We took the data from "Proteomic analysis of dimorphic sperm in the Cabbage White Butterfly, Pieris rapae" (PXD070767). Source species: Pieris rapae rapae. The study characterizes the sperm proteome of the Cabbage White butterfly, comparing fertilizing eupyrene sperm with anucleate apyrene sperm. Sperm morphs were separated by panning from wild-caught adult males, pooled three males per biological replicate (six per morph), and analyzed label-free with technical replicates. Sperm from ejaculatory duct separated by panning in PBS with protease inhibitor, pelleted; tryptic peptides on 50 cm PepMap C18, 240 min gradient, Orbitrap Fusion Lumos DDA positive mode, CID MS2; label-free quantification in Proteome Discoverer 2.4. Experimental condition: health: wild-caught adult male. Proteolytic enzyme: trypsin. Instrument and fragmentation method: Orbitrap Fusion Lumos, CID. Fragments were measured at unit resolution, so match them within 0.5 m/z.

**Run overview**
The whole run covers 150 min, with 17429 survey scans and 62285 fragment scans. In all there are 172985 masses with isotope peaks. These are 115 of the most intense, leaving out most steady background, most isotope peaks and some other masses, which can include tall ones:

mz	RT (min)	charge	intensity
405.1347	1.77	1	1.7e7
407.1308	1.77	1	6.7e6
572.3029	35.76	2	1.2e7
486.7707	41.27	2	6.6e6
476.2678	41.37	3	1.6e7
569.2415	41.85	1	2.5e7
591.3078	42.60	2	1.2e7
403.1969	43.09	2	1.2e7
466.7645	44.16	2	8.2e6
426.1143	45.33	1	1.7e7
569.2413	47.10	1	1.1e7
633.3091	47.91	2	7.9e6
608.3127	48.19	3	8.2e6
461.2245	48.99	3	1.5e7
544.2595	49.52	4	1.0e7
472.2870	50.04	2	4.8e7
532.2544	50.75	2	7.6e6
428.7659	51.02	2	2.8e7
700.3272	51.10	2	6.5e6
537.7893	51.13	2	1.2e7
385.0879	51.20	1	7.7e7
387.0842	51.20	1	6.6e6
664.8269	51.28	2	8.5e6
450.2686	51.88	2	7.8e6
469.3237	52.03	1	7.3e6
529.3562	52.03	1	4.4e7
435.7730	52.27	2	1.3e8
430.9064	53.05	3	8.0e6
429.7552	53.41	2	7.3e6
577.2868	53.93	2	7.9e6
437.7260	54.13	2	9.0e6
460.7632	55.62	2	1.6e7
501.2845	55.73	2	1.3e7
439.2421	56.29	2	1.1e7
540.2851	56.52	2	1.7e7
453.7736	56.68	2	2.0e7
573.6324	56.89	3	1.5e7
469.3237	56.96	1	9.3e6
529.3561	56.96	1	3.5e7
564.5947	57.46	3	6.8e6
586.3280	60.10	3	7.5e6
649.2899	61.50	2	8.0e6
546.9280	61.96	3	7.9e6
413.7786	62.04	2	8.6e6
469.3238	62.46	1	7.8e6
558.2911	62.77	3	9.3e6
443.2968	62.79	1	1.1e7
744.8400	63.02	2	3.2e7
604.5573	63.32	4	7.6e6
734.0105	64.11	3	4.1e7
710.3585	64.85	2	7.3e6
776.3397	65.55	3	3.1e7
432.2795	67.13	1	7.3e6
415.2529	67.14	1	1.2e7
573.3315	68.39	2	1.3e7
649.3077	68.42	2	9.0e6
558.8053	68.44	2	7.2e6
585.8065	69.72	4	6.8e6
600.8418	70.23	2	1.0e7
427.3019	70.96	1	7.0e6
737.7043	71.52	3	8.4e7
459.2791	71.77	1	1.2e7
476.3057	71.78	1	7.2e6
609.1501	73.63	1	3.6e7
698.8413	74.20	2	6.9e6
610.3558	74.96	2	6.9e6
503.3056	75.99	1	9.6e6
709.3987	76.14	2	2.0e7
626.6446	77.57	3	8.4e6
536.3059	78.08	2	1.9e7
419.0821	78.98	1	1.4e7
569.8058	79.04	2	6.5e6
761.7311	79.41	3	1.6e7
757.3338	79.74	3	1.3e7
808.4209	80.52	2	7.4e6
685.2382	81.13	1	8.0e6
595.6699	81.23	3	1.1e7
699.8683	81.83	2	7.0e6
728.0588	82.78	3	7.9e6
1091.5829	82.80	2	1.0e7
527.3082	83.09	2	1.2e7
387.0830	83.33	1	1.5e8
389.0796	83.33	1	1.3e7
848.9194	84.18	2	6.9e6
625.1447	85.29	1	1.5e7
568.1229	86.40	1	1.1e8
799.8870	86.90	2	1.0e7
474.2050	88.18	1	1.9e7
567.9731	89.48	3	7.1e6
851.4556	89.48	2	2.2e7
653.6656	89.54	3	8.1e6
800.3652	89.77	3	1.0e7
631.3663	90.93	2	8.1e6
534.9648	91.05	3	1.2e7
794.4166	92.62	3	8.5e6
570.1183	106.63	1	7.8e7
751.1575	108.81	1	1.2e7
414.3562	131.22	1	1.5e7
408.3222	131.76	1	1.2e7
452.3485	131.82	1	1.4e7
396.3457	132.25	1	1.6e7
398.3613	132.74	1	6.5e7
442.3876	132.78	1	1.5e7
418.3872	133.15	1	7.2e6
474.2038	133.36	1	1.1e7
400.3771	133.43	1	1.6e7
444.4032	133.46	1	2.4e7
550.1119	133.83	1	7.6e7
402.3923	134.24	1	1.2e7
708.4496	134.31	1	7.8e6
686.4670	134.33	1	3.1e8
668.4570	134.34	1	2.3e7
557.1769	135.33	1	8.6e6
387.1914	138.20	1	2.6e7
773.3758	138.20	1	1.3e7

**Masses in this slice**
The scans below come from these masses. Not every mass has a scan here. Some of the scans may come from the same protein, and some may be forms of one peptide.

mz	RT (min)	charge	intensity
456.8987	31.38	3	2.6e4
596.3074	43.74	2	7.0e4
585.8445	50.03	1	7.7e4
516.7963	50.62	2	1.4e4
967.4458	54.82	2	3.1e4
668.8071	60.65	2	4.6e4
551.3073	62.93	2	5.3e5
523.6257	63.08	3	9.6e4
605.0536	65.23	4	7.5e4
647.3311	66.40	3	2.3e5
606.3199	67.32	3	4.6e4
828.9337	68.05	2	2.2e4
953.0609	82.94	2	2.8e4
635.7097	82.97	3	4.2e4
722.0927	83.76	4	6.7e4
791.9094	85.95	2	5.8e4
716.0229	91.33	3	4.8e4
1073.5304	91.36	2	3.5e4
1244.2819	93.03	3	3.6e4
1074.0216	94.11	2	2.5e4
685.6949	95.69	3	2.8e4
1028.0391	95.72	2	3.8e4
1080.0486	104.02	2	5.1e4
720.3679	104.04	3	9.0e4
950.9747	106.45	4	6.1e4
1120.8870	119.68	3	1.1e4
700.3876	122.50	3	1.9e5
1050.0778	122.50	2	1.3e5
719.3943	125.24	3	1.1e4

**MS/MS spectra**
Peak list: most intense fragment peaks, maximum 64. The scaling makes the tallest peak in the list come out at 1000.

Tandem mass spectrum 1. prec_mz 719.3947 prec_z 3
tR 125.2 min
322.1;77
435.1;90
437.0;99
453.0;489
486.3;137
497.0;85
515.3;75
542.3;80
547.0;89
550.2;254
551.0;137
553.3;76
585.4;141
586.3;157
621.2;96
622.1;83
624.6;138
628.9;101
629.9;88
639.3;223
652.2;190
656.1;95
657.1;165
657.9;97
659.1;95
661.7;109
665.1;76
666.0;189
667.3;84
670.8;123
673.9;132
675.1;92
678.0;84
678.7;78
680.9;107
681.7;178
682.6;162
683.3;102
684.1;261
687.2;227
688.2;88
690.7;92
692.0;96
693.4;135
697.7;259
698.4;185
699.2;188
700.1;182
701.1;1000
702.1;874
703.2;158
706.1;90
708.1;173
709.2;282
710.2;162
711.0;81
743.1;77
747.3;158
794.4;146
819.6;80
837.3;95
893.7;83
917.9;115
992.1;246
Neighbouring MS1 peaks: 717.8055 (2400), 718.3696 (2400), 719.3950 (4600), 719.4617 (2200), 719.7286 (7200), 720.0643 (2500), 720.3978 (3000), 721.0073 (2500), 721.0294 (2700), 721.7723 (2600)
Annotated peaks: 322.1 [y2], 435.1 [y3], 486.3 [b4], 497.0 [b9^2+], 550.2 [y4], 553.3 [b10^2+], 639.3 [y10^2+], 681.7 [b12^2+], 747.3 [b13^2+], 794.4 [y6], 917.9 [b16^2+]
Possible peptides:
  [Carbamidomethyl]-TTILPQPALLQEMLDIFR (70%)
From: alanine transaminase (PIBRA_LOCUS9335, A0A9P0TQG0, Pieris brassicae), if the peptide is right

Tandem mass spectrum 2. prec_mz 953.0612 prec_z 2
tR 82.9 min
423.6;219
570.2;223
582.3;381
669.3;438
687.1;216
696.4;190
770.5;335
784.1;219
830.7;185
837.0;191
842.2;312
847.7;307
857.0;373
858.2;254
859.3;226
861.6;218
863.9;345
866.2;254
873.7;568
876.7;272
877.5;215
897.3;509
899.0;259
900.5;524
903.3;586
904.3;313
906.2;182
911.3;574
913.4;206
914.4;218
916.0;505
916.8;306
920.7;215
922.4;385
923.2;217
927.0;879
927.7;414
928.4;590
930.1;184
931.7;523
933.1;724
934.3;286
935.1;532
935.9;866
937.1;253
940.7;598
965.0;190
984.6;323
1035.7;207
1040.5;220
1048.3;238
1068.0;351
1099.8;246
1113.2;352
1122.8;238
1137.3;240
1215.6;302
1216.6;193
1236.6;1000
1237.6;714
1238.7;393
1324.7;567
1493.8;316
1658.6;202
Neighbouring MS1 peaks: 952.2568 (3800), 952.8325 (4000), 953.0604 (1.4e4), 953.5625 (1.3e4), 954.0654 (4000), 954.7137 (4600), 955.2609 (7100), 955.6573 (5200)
Annotated peaks: 570.2 [y12^2+ or y6-H2O], 582.3 [b7], 669.3 [b8], 927.7 [y10], 1035.7 [b12], 1040.5 [y11], 1236.6 [y13], 1237.6 [y13 M+1], 1493.8 [y16]
Possible peptides:
  AVAVAGLSPVIGQGPAGLVTK (90%)
From: Dynein regulatory complex subunit 4 (PIBRA_LOCUS10950, A0A9P0TRQ4, Pieris brassicae)

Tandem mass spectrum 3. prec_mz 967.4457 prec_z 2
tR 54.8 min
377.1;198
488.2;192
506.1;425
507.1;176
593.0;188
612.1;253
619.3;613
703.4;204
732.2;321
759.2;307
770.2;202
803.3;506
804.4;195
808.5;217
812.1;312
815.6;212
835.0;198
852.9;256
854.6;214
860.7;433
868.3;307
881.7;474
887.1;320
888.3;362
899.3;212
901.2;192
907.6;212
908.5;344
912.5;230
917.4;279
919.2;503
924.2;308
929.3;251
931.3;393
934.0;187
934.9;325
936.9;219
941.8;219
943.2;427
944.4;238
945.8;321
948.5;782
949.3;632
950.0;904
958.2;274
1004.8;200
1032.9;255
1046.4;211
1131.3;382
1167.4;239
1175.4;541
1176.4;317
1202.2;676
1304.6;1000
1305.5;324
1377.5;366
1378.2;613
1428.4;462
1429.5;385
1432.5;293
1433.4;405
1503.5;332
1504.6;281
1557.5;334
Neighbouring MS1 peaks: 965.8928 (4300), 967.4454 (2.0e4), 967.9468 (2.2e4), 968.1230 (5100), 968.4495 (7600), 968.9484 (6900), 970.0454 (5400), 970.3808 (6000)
Annotated peaks: 377.1 [y3], 488.2 [y4-H2O], 506.1 [y4], 507.1 [y4 M+1], 612.1 [b6-H2O], 619.3 [y5], 732.2 [y6], 759.2 [b7], 803.3 [y7], 804.4 [y7 M+1], 888.3 [b8], 958.2 [parent-H2O^2+], 1046.4 [y9], 1131.3 [b10], 1175.4 [y10], 1176.4 [y10 M+1], 1202.2 [b11], 1304.6 [y11], 1305.5 [y11 M+1], 1428.4 [b13], 1429.5 [b13 M+1], 1432.5 [y12], 1503.5 [y13], 1504.6 [y13 M+1], 1557.5 [b14]
Possible peptides:
  ATEEAQEENEALLETEK (99%)
From: a variant or close relative of Dynein regulatory complex subunit 4 (PIBRA_LOCUS10950, A0A9P0TRQ4, Pieris brassicae)

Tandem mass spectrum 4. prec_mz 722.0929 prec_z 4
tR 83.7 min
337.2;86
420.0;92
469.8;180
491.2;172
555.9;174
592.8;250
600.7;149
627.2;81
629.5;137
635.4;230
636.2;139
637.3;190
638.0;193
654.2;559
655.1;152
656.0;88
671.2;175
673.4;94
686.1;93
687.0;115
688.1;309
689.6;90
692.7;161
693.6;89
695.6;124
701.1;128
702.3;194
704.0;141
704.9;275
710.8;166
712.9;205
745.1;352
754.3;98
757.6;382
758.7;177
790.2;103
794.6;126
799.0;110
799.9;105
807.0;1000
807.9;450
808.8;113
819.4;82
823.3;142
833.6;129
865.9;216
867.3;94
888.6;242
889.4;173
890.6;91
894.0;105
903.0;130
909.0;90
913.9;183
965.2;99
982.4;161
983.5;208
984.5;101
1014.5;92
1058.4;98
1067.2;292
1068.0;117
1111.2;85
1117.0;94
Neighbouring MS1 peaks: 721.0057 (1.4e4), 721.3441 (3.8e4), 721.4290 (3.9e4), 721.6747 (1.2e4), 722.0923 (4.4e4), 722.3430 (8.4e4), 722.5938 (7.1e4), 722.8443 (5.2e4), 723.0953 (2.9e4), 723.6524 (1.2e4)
Annotated peaks: 420.0 [y4], 469.8 [b8^2+], 491.2 [y5], 635.4 [b11^2+ or b16^3+], 637.3 [y6-NH3 or y11^2+], 654.2 [y6], 655.1 [y6 M+1], 687.0 [y12^2+], 745.1 [b19^3+], 757.6 [b13^2+], 807.0 [b14^2+], 867.3 [y8], 888.6 [b15^2+], 982.4 [y9], 1067.2 [b18^2+]
Possible peptides:
  FAHAHNLFIFADEVYQDNVYAEGSK (99%)
From: alanine transaminase (PIBRA_LOCUS9335, A0A9P0TQG0, Pieris brassicae)

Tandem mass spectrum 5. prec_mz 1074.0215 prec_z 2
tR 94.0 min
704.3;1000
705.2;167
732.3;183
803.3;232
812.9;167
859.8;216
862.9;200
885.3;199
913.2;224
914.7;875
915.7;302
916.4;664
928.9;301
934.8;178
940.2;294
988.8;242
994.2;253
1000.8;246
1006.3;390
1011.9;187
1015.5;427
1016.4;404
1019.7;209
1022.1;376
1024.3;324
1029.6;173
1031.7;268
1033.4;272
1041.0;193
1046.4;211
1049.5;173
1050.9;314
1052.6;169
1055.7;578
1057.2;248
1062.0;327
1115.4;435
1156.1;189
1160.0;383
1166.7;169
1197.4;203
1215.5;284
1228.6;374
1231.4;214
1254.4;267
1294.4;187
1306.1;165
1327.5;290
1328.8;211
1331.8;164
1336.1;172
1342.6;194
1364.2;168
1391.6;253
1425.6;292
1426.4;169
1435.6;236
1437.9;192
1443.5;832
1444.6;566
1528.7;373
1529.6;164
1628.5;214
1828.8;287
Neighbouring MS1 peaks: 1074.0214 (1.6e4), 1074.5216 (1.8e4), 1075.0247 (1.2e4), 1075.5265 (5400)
Annotated peaks: 704.3 [y8], 705.2 [y8 M+1], 803.3 [y9], 914.7 [y18^2+], 916.4 [y10], 1015.5 [y11], 1033.4 [b9], 1115.4 [b10-NH3], 1228.6 [y13], 1231.4 [b11], 1327.5 [b12-NH3], 1342.6 [y14], 1425.6 [b13-H2O], 1426.4 [b13-H2O M+1], 1443.5 [b13], 1444.6 [b13 M+1], 1528.7 [y15], 1529.6 [y15 M+1], 1628.5 [b16]
Possible peptides:
  DGFPSDWNNVVLVGGASN[Deamidated]GIK (90%)
From: a variant or close relative of alanine transaminase (PIBRA_LOCUS9335, A0A9P0TQG0, Pieris brassicae)

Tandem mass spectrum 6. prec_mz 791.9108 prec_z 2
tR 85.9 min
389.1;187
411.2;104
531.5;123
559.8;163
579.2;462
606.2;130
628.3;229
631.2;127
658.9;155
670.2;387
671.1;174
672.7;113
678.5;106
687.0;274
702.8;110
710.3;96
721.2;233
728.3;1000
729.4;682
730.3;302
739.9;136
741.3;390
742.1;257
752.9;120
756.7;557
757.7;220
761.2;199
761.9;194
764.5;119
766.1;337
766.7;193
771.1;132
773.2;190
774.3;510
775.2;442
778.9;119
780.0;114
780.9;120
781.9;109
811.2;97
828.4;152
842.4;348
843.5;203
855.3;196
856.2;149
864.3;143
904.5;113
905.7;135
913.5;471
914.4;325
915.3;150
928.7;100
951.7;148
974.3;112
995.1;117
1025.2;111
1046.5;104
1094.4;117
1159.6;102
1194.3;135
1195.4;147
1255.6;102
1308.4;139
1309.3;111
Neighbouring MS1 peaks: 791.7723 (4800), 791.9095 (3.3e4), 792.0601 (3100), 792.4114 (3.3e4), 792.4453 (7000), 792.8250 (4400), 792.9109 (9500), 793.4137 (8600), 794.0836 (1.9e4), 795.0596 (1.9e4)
Annotated peaks: 389.1 [y3], 411.2 [b4], 631.2 [y5], 670.2 [b6], 671.1 [b6 M+1], 728.3 [y6], 741.3 [b7], 842.4 [y7], 843.5 [y7 M+1], 855.3 [b8], 913.5 [y8], 914.4 [y8 M+1]
Possible peptides:
  [Gln->pyro-Glu]-QVLSC[Carbamidomethyl]VANPEIIEK (99%)
From: alanine transaminase (PIBRA_LOCUS9335, A0A9P0TQG0, Pieris brassicae)

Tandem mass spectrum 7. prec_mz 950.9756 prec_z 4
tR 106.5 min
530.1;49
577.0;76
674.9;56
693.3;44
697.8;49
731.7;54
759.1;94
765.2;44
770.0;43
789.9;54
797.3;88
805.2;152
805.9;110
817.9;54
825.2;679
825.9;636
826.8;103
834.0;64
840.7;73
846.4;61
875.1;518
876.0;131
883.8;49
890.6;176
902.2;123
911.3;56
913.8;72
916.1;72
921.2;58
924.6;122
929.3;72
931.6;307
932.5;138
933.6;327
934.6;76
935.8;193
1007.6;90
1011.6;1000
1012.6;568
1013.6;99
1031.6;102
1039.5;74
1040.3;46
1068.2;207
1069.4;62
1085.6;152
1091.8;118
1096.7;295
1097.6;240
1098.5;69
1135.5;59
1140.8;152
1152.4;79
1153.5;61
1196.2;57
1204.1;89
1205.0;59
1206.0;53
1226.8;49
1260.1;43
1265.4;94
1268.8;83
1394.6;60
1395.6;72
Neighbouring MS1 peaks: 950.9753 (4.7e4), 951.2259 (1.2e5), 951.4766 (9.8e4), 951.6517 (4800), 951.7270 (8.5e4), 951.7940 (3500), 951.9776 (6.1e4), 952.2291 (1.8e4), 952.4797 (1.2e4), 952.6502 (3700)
Annotated peaks: 530.1 [b5], 693.3 [b6], 875.1 [y16^2+], 890.6 [b16^2+], 911.3 [b8], 931.6 [y17^2+], 1011.6 [y18^2+], 1039.5 [b9], 1068.2 [y19^2+], 1096.7 [y20^2+], 1135.5 [b10-NH3], 1152.4 [b10], 1153.5 [b10 M+1], 1204.1 [y22^2+ or b22^2+], 1265.4 [b11], 1268.8 [y23^2+]
Possible peptides:
  APDVFYAFQLLENTGIC[Carbamidomethyl]IVPGTGFGQKPGTYHFR (90%)
From: alanine transaminase (PIBRA_LOCUS9335, A0A9P0TQG0, Pieris brassicae)

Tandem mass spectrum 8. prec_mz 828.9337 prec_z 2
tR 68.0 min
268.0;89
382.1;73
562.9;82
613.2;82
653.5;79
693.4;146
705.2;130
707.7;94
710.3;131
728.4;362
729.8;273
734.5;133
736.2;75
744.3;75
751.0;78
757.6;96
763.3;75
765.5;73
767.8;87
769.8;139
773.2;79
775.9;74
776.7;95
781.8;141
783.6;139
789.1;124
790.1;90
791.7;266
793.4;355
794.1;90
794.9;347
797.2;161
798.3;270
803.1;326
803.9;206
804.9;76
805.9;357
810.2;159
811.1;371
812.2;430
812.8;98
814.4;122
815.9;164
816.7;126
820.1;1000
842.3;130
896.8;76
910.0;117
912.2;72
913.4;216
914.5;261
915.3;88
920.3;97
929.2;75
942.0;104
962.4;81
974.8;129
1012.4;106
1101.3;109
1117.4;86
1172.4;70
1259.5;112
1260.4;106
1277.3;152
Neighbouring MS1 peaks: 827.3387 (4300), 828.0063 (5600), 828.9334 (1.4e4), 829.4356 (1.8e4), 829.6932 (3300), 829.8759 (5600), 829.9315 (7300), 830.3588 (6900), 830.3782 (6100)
Against scan 6, the neutral mass is about 74.05 Da heavier. Shared peaks include scan 6's y6, y7 and y8. Moved by the same mass: that scan's b6 to 744.3, b8 to 929.2.
Annotated peaks: 268.0 [b2-NH3], 710.3 [y6-H2O], 728.4 [y6], 736.2 [y13^2+], 744.3 [b6], 798.3 [b7-NH3], 820.1 [parent-H2O^2+], 842.3 [y7], 913.4 [y8], 929.2 [b8], 1012.4 [y9], 1172.4 [y10], 1259.5 [y11], 1260.4 [y11 M+1]
Possible peptides:
  [Carbamidomethyl]-QVLSC[Carbamidomethyl]VANPEIIEK (85%)
From: alanine transaminase (PIBRA_LOCUS9335, A0A9P0TQG0, Pieris brassicae)

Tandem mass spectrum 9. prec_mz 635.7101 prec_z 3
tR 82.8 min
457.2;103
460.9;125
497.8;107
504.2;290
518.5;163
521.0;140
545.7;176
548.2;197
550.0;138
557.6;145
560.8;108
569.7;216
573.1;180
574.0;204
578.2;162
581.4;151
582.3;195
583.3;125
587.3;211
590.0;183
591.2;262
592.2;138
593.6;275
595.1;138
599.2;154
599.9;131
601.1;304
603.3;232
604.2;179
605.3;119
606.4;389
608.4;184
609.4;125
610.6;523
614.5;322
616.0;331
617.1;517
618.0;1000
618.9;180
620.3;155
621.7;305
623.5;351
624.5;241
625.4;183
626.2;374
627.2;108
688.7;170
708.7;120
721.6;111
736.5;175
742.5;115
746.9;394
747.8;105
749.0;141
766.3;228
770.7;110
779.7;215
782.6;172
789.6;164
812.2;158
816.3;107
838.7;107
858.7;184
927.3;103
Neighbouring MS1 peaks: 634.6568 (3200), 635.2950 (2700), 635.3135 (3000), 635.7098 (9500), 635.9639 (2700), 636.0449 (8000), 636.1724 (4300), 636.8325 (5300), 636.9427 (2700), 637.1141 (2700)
Annotated peaks: 518.5 [b12^2+], 521.0 [y11^2+], 582.3 [b7 or b13^2+], 742.5 [y8], 766.3 [b9]
Possible peptides:
  AVAVAGLSPVIGQGPAGLVTK (90%)
From: Dynein regulatory complex subunit 4 (PIBRA_LOCUS10950, A0A9P0TRQ4, Pieris brassicae)

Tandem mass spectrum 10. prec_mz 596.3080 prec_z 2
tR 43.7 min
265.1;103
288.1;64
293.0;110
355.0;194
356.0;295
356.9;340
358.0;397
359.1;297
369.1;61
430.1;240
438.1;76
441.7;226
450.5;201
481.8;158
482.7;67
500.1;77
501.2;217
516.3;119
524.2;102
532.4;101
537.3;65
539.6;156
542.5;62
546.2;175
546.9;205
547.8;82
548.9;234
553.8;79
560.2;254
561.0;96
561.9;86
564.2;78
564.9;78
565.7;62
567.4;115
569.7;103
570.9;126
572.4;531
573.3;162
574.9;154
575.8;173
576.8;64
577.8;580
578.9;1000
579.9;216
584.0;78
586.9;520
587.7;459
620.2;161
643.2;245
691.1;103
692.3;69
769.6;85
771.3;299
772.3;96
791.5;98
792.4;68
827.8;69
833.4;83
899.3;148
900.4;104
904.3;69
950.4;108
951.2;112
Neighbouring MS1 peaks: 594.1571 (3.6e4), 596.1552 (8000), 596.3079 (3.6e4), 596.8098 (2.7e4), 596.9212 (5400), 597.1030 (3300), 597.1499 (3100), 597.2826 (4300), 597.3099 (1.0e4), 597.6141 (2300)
Annotated peaks: 265.1 [a2], 288.1 [y2], 293.0 [b2], 359.1 [y3], 430.1 [y4], 501.2 [y5], 572.4 [y6], 573.3 [y6 M+1], 586.9 [parent-H2O^2+], 620.2 [b5], 643.2 [y7], 771.3 [y8], 772.3 [y8 M+1], 833.4 [b8], 899.3 [y9], 900.4 [y9 M+1], 904.3 [b9]
Possible peptides:
  YEQQAAAAALR (99%)
From: Dynein regulatory complex subunit 4 (PIBRA_LOCUS10950, A0A9P0TRQ4, Pieris brassicae)

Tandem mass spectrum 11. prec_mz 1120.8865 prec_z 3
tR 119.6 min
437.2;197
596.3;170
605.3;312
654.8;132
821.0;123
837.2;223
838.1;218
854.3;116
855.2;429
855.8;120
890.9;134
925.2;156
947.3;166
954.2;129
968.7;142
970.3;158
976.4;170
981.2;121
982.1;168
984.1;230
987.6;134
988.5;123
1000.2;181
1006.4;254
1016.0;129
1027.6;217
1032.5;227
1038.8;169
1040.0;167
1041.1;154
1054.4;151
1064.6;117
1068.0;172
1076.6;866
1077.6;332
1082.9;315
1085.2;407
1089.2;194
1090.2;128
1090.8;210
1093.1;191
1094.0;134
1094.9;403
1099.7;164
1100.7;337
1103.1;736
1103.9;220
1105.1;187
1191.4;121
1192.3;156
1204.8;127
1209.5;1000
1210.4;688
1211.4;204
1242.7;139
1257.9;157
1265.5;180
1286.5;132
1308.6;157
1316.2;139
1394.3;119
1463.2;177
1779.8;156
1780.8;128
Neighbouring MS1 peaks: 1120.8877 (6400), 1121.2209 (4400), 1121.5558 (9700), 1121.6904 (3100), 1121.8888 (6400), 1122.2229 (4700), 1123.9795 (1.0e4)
Relative to scan 7, the neutral mass is about 440.24 Da lighter. The peaks in common include that scan's b11 and b16^2+. Moved by the same mass, divided by the ion's charge: scan 7's y16^2+ to 654.8 (y13^2+ here).
Annotated peaks: 437.2 [y4], 605.3 [y12^2+], 654.8 [y13^2+], 890.9 [b16^2+], 954.2 [y9], 984.1 [y19^2+], 1076.6 [b19^2+], 1209.5 [y12], 1210.4 [y12 M+1], 1265.5 [b11], 1308.6 [y13], 1463.2 [b27^2+], 1779.8 [b16], 1780.8 [b16 M+1]
Possible peptides:
  APDVFYAFQLLENTGIC[Carbamidomethyl]IVPGTGFGQKPGTY (90%)
From: alanine transaminase (PIBRA_LOCUS9335, A0A9P0TQG0, Pieris brassicae)

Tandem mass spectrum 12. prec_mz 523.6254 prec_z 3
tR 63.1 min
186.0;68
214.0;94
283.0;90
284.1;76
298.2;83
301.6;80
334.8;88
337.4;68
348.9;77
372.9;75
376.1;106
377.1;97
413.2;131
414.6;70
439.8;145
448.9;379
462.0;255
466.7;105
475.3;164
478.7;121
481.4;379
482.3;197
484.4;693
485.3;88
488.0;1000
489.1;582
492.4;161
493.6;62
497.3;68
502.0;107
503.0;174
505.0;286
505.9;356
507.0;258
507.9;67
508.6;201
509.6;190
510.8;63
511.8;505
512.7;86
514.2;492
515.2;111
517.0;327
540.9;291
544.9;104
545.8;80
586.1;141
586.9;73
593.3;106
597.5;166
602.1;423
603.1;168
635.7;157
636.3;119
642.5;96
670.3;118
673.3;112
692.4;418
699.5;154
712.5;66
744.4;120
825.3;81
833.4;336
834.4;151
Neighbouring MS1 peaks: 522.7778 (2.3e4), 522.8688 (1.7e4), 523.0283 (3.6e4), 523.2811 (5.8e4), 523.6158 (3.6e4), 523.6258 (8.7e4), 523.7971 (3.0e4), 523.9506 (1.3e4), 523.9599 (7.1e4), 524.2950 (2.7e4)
Annotated peaks: 301.6 [y5^2+], 337.4 [y6^2+], 348.9 [b6^2+], 372.9 [y7^2+], 376.1 [y3], 413.2 [b7^2+], 448.9 [b8^2+], 484.4 [b9^2+], 540.9 [b10^2+], 597.5 [b11^2+], 602.1 [y5], 603.1 [y5 M+1], 673.3 [y6], 744.4 [y7], 825.3 [b7]
Possible peptides:
  SLREPLEAAIIDNK (99%)
From: Dynein regulatory complex subunit 4 (PIBRA_LOCUS10950, A0A9P0TRQ4, Pieris brassicae)

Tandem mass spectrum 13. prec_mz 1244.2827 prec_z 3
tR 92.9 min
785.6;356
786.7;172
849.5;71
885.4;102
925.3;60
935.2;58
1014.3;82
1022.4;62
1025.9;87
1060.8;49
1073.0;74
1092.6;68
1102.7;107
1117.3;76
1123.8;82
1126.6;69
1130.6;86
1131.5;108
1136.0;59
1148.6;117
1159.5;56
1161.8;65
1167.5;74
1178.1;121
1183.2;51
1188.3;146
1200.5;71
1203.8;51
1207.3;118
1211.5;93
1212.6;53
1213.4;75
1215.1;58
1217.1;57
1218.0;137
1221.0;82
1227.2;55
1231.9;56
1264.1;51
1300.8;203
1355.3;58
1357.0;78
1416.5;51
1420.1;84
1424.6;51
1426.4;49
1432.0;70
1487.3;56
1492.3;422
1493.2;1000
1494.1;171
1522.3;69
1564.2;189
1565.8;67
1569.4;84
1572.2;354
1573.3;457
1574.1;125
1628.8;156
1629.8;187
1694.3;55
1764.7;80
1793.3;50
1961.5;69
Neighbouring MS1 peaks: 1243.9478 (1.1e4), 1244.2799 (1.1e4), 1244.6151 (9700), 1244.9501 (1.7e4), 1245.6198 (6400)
Annotated peaks: 785.6 [y14^2+], 849.5 [y15^2+], 925.3 [y17-H2O^2+], 1014.3 [y18^2+], 1131.5 [b11], 1178.1 [b23^2+], 1188.3 [b12], 1207.3 [y10], 1213.4 [b24^2+], 1492.3 [y28^2+], 1569.4 [y14 or b16-H2O], 1572.2 [y29^2+], 1628.8 [y30^2+], 1694.3 [y31^2+], 1764.7 [y33-NH3^2+ or y33-H2O^2+], 1961.5 [b19]
Possible peptides:
  AISAMLC[Carbamidomethyl]PSSLGQTAVDC[Carbamidomethyl]VAKPPAPGEPSYDLWLK as its M+1 isotope (90%)
From: alanine transaminase (PIBRA_LOCUS9335, A0A9P0TQG0, Pieris brassicae)

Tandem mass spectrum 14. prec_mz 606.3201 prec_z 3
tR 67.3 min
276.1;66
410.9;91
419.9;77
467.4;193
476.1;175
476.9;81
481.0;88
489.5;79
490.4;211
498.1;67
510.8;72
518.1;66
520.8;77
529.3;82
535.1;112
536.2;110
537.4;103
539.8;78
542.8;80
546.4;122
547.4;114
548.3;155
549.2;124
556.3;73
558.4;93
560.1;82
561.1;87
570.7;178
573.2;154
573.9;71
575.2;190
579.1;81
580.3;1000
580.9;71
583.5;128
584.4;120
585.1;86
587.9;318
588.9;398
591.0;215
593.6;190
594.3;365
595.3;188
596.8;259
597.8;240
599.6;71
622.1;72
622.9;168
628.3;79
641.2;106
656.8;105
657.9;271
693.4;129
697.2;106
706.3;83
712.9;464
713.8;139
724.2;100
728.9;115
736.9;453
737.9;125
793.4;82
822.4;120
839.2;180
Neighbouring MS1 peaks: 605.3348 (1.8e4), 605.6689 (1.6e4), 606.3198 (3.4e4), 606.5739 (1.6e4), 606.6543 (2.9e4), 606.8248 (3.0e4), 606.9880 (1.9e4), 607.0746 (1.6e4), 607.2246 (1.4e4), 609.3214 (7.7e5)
Annotated peaks: 276.1 [y2], 498.1 [y9^2+], 518.1 [y4-H2O], 588.9 [b12-H2O^2+], 594.3 [b6], 595.3 [b6 M+1], 641.2 [b13^2+], 724.2 [y6], 822.4 [b8], 839.2 [y7]
Possible peptides:
  KAPAIIIDGVDTSEMTR (99%)
From: Dynein regulatory complex subunit 4 (PIBRA_LOCUS10950, A0A9P0TRQ4, Pieris brassicae)

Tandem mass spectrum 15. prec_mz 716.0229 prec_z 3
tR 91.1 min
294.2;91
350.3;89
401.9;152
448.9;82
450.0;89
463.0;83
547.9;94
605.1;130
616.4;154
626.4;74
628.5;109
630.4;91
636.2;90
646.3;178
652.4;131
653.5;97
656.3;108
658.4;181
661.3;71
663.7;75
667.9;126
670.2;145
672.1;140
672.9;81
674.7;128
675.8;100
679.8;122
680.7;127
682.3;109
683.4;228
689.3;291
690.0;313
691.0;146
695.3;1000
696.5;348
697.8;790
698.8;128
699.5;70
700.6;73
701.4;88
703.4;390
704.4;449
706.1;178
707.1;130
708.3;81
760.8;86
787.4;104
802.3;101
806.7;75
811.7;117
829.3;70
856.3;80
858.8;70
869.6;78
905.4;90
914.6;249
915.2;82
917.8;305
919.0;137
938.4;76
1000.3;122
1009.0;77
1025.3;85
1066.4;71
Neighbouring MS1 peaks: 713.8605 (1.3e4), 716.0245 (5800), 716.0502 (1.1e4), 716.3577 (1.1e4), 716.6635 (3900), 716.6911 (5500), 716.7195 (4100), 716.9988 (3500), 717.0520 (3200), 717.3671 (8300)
Annotated peaks: 401.9 [y9^2+], 616.4 [b11^2+], 646.3 [y7], 663.7 [b12-H2O^2+], 703.4 [y8], 787.4 [b7-H2O], 802.3 [y9], 858.8 [b17^2+]
Possible peptides:
  DGFPSDWNNVVLVGGASNGIK (90%)
From: a variant or close relative of alanine transaminase (PIBRA_LOCUS9335, A0A9P0TQG0, Pieris brassicae)

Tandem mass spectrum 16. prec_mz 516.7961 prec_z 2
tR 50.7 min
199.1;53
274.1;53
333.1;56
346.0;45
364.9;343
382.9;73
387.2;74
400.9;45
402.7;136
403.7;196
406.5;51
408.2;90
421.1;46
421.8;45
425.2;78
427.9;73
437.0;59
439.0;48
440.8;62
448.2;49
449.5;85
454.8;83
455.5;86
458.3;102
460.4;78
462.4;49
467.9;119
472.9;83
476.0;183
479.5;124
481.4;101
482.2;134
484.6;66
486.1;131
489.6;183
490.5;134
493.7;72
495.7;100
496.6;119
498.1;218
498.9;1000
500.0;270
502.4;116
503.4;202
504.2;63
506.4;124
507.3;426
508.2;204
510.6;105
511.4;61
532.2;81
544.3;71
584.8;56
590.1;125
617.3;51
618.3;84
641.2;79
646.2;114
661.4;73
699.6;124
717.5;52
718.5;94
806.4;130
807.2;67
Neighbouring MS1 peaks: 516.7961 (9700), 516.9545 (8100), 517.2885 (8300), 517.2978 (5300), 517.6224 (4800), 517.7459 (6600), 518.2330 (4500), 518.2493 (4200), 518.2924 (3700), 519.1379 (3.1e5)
Annotated peaks: 199.1 [a2], 274.1 [y2], 403.7 [y7^2+], 458.3 [y4], 460.4 [y8^2+], 507.3 [parent-H2O^2+], 646.2 [b6 or y6], 806.4 [y7], 807.2 [y7 M+1]
Possible peptides:
  IIC[Carbamidomethyl]STAIVR (80%)
From: Uncharacterized protein (PIBRA_LOCUS5427, A0A9P0TG49, Pieris brassicae), if the peptide is right

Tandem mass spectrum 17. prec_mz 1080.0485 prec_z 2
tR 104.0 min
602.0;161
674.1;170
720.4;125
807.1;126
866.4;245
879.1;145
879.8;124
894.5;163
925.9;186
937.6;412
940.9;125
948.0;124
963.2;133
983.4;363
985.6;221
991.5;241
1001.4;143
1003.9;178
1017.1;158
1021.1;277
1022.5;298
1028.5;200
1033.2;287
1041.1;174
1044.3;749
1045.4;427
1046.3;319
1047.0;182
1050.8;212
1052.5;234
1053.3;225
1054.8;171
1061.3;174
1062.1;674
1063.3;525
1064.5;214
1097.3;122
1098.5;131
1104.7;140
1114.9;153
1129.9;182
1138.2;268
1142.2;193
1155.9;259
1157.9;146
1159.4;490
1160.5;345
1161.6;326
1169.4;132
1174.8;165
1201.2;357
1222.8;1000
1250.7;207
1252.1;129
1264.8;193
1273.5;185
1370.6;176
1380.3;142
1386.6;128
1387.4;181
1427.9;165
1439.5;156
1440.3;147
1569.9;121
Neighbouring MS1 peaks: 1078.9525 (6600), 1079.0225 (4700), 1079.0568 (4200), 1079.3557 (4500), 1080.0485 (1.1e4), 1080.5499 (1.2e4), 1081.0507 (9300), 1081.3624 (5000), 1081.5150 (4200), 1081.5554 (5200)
Annotated peaks: 674.1 [b6], 720.4 [y6], 1044.3 [y9], 1045.4 [y9 M+1], 1098.5 [b10-NH3], 1159.4 [y10], 1160.5 [y10 M+1], 1386.6 [y12]
Possible peptides:
  GGWMELVNLDPQVQANLFK (90%)
From: alanine transaminase (PIBRA_LOCUS9335, A0A9P0TQG0, Pieris brassicae)

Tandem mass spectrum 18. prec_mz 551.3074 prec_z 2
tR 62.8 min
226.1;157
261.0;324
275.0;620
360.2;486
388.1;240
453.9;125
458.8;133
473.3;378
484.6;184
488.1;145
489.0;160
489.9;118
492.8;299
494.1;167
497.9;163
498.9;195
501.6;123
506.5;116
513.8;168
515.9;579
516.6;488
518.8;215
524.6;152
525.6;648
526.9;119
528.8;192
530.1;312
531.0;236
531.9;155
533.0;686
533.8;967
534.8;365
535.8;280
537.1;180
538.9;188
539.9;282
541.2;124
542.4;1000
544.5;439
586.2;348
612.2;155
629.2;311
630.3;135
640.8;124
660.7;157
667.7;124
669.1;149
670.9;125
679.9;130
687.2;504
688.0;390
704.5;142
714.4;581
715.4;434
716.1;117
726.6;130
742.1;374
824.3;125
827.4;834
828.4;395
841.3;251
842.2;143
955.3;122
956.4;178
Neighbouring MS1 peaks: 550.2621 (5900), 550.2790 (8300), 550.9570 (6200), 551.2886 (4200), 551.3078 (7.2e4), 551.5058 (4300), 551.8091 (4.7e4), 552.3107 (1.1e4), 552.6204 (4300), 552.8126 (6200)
Annotated peaks: 261.0 [y2], 275.0 [b2], 360.2 [y3], 388.1 [b3], 473.3 [y4], 494.1 [y8^2+], 542.4 [parent-H2O^2+], 586.2 [y5], 612.2 [b5-NH3], 629.2 [b5], 630.3 [b5 M+1], 714.4 [y6], 742.1 [b6], 824.3 [b7-NH3], 827.4 [y7], 828.4 [y7 M+1], 841.3 [b7], 842.2 [b7 M+1], 955.3 [b8]
Possible peptides:
  NC[Carbamidomethyl]LQLLVNK (99%)
From: alanine transaminase (PIBRA_LOCUS9335, A0A9P0TQG0, Pieris brassicae)

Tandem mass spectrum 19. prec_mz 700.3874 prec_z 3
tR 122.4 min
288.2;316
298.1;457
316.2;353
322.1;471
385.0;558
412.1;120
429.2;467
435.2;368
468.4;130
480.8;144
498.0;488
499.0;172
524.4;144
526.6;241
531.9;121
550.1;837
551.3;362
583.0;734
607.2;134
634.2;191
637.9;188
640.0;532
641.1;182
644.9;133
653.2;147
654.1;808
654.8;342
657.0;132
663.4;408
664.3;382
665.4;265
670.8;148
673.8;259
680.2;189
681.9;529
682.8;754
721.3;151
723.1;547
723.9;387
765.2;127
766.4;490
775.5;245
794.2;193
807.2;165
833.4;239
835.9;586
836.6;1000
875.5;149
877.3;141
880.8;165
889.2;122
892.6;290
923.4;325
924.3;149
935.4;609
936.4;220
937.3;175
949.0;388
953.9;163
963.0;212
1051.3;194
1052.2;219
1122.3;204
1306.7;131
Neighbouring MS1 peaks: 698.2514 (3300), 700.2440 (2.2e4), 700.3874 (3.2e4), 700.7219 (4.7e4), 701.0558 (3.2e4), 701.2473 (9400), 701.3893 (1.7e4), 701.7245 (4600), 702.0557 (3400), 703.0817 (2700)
Annotated peaks: 288.2 [a3], 298.1 [b3-H2O], 316.2 [b3], 322.1 [y2], 429.2 [b4], 435.2 [y3], 468.4 [b9^2+], 550.1 [y4], 551.3 [y4 M+1], 583.0 [y9^2+], 653.2 [b12^2+], 654.1 [b6], 663.4 [y5], 723.1 [y12^2+], 766.4 [b14-H2O^2+], 775.5 [b14^2+], 794.2 [y6], 833.4 [b15^2+], 835.9 [y14^2+], 892.6 [y15^2+], 923.4 [y7], 924.3 [y7 M+1], 935.4 [b9], 936.4 [b9 M+1], 949.0 [y16^2+], 963.0 [b17^2+], 1051.3 [y8]
Possible peptides:
  TTILPQPALLQEMLDIFR (99%)
From: alanine transaminase (PIBRA_LOCUS9335, A0A9P0TQG0, Pieris brassicae)

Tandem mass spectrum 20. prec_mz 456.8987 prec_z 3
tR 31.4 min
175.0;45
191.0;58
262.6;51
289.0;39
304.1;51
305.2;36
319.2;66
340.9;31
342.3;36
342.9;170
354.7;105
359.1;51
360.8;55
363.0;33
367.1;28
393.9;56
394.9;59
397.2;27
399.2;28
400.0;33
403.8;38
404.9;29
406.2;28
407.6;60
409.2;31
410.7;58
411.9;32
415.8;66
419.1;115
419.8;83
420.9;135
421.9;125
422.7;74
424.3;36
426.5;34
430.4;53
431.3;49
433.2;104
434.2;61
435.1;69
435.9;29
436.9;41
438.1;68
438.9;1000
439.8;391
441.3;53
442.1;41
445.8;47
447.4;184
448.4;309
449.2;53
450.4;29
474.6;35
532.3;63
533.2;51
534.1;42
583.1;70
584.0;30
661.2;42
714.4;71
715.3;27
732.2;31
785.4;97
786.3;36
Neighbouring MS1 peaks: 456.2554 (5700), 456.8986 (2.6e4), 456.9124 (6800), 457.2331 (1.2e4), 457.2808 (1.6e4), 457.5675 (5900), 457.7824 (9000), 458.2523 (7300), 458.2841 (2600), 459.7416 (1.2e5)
Annotated peaks: 175.0 [y1], 304.1 [y2], 354.7 [b6^2+], 419.1 [b7^2+], 433.2 [y3], 532.3 [y4]
Possible peptides:
  HRTEIAEVEER (90%)
From: Dynein regulatory complex subunit 4 (PIBRA_LOCUS10950, A0A9P0TRQ4, Pieris brassicae)

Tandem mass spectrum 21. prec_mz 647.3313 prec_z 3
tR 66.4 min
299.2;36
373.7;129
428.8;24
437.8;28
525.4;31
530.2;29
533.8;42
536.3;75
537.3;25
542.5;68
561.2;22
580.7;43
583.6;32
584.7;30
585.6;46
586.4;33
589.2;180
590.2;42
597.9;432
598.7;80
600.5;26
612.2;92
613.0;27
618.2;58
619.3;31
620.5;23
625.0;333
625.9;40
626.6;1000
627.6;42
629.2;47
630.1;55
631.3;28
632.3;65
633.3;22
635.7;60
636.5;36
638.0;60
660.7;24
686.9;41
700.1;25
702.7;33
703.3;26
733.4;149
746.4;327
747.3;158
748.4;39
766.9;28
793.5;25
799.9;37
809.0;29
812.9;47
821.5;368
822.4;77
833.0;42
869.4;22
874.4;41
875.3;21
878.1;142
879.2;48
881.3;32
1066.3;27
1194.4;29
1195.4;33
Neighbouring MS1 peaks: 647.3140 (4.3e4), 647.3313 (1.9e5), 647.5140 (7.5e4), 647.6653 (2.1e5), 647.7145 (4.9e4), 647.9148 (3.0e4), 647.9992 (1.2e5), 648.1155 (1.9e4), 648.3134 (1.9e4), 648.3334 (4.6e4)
Annotated peaks: 299.2 [b3], 373.7 [y6^2+], 533.8 [b11^2+], 536.3 [y4], 537.3 [y4 M+1], 589.2 [b12-NH3^2+ or b12-H2O^2+], 597.9 [b12^2+], 700.1 [y12^2+], 733.4 [b8-NH3], 746.4 [y6], 747.3 [y6 M+1], 821.5 [y15^2+], 878.1 [y16^2+], 881.3 [b9], 1194.4 [b12]
Possible peptides:
  ANIGDAHAMGQQPITFIR (90%)
From: a variant or close relative of alanine transaminase (PIBRA_LOCUS9335, A0A9P0TQG0, Pieris brassicae)

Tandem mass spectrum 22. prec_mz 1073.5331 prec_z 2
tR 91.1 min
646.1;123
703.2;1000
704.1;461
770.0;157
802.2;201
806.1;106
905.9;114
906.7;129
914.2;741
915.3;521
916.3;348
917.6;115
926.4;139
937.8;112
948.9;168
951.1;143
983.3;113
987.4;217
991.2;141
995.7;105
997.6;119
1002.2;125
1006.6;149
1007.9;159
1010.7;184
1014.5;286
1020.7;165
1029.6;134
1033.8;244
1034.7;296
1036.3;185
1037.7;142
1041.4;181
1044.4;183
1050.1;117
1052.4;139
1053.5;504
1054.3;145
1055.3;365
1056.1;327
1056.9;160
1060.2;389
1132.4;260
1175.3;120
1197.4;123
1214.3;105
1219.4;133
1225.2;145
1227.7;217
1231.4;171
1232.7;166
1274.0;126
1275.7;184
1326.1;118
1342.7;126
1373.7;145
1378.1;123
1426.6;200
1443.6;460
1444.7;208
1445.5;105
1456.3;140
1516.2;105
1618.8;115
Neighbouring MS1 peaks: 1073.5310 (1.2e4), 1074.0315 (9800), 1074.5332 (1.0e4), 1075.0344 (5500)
Same neutral mass as scan 15, at another charge and at about the same time. Shared peaks include that scan's y7, y8 and y9.
Annotated peaks: 646.1 [y7], 703.2 [y8], 704.1 [y8 M+1], 802.2 [y9], 914.2 [y18^2+], 987.4 [y19^2+], 1014.5 [y11], 1132.4 [b10], 1227.7 [y13], 1231.4 [b11], 1426.6 [b13-NH3], 1443.6 [b13], 1444.7 [b13 M+1]
Possible peptides:
  DGFPSDWNNVVLVGGASNGIK (90%)
From: a variant or close relative of alanine transaminase (PIBRA_LOCUS9335, A0A9P0TQG0, Pieris brassicae)

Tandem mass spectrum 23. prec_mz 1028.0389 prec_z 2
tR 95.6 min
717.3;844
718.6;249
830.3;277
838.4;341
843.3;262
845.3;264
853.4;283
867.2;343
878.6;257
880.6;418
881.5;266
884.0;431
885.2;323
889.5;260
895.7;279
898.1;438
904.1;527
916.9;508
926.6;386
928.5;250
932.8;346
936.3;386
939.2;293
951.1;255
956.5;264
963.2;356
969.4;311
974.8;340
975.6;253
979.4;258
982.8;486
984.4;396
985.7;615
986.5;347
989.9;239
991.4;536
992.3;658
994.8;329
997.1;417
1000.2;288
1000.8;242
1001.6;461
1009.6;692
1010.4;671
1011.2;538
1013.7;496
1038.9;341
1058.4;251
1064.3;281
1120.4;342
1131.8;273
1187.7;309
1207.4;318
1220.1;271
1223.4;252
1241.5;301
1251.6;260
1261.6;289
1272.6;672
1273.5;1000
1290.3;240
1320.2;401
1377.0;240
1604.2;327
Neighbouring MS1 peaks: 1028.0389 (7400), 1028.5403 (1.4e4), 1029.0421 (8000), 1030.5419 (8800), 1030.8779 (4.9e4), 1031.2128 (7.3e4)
Annotated peaks: 717.3 [y7], 830.3 [y8], 867.2 [b7-NH3], 884.0 [b7], 889.5 [y16^2+], 979.4 [b8-H2O], 997.1 [b8], 1058.4 [y10], 1272.6 [y12]
Possible peptides:
  NYYNDITLNNLGLISSLK (90%)
From: Dynein regulatory complex subunit 4 (PIBRA_LOCUS10950, A0A9P0TRQ4, Pieris brassicae)

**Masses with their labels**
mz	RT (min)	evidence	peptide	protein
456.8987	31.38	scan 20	HRTEIAEVEER	Dynein regulatory complex subunit 4 (A0A9P0TRQ4)
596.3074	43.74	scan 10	YEQQAAAAALR	Dynein regulatory complex subunit 4 (A0A9P0TRQ4)
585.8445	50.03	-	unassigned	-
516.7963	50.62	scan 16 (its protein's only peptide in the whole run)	IIC[Carbamidomethyl]STAIVR (uncertain)	Uncharacterized protein (A0A9P0TG49), if the peptide is right (rests on one peptide)
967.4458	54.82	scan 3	ATEEAQEENEALLETEK	a variant or close relative of Dynein regulatory complex subunit 4 (A0A9P0TRQ4)
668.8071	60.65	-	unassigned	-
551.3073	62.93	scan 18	NC[Carbamidomethyl]LQLLVNK	alanine transaminase (A0A9P0TQG0)
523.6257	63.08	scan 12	SLREPLEAAIIDNK	Dynein regulatory complex subunit 4 (A0A9P0TRQ4)
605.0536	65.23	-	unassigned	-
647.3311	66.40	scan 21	ANIGDAHAMGQQPITFIR	a variant or close relative of alanine transaminase (A0A9P0TQG0)
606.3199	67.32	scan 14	KAPAIIIDGVDTSEMTR	Dynein regulatory complex subunit 4 (A0A9P0TRQ4)
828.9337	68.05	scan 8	[Carbamidomethyl]-QVLSC[Carbamidomethyl]VANPEIIEK	alanine transaminase (A0A9P0TQG0)
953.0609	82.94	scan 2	AVAVAGLSPVIGQGPAGLVTK	Dynein regulatory complex subunit 4 (A0A9P0TRQ4)
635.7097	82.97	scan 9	AVAVAGLSPVIGQGPAGLVTK	Dynein regulatory complex subunit 4 (A0A9P0TRQ4)
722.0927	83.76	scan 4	FAHAHNLFIFADEVYQDNVYAEGSK	alanine transaminase (A0A9P0TQG0)
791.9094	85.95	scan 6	[Gln->pyro-Glu]-QVLSC[Carbamidomethyl]VANPEIIEK	alanine transaminase (A0A9P0TQG0)
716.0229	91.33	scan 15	DGFPSDWNNVVLVGGASNGIK	a variant or close relative of alanine transaminase (A0A9P0TQG0)
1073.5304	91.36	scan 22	DGFPSDWNNVVLVGGASNGIK	a variant or close relative of alanine transaminase (A0A9P0TQG0)
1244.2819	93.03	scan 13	AISAMLC[Carbamidomethyl]PSSLGQTAVDC[Carbamidomethyl]VAKPPAPGEPSYDLWLK as its M+1 isotope	alanine transaminase (A0A9P0TQG0)
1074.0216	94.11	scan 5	DGFPSDWNNVVLVGGASN[Deamidated]GIK	a variant or close relative of alanine transaminase (A0A9P0TQG0)
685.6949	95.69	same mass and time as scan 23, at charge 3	NYYNDITLNNLGLISSLK	Dynein regulatory complex subunit 4 (A0A9P0TRQ4)
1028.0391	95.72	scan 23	NYYNDITLNNLGLISSLK	Dynein regulatory complex subunit 4 (A0A9P0TRQ4)
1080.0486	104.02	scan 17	GGWMELVNLDPQVQANLFK	alanine transaminase (A0A9P0TQG0)
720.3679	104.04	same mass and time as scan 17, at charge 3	GGWMELVNLDPQVQANLFK	alanine transaminase (A0A9P0TQG0)
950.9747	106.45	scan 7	APDVFYAFQLLENTGIC[Carbamidomethyl]IVPGTGFGQKPGTYHFR	alanine transaminase (A0A9P0TQG0)
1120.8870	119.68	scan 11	APDVFYAFQLLENTGIC[Carbamidomethyl]IVPGTGFGQKPGTY	alanine transaminase (A0A9P0TQG0)
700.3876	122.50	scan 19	TTILPQPALLQEMLDIFR	alanine transaminase (A0A9P0TQG0)
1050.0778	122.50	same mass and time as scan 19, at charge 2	TTILPQPALLQEMLDIFR	alanine transaminase (A0A9P0TQG0)
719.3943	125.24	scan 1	[Carbamidomethyl]-TTILPQPALLQEMLDIFR (uncertain)	alanine transaminase (A0A9P0TQG0), if the peptide is right

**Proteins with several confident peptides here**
- Scans 2, 3, 9, 10, 12, 14, 20 and 23: 7 peptides of Dynein regulatory complex subunit 4 (PIBRA_LOCUS10950, A0A9P0TRQ4, Pieris brassicae) or of its close relatives.
- Scans 4, 5, 6, 7, 8, 11, 13, 15, 17, 18, 19, 21 and 22: 10 peptides of alanine transaminase (PIBRA_LOCUS9335, A0A9P0TQG0, Pieris brassicae) or of its close relatives. Scan 1 may belong here too.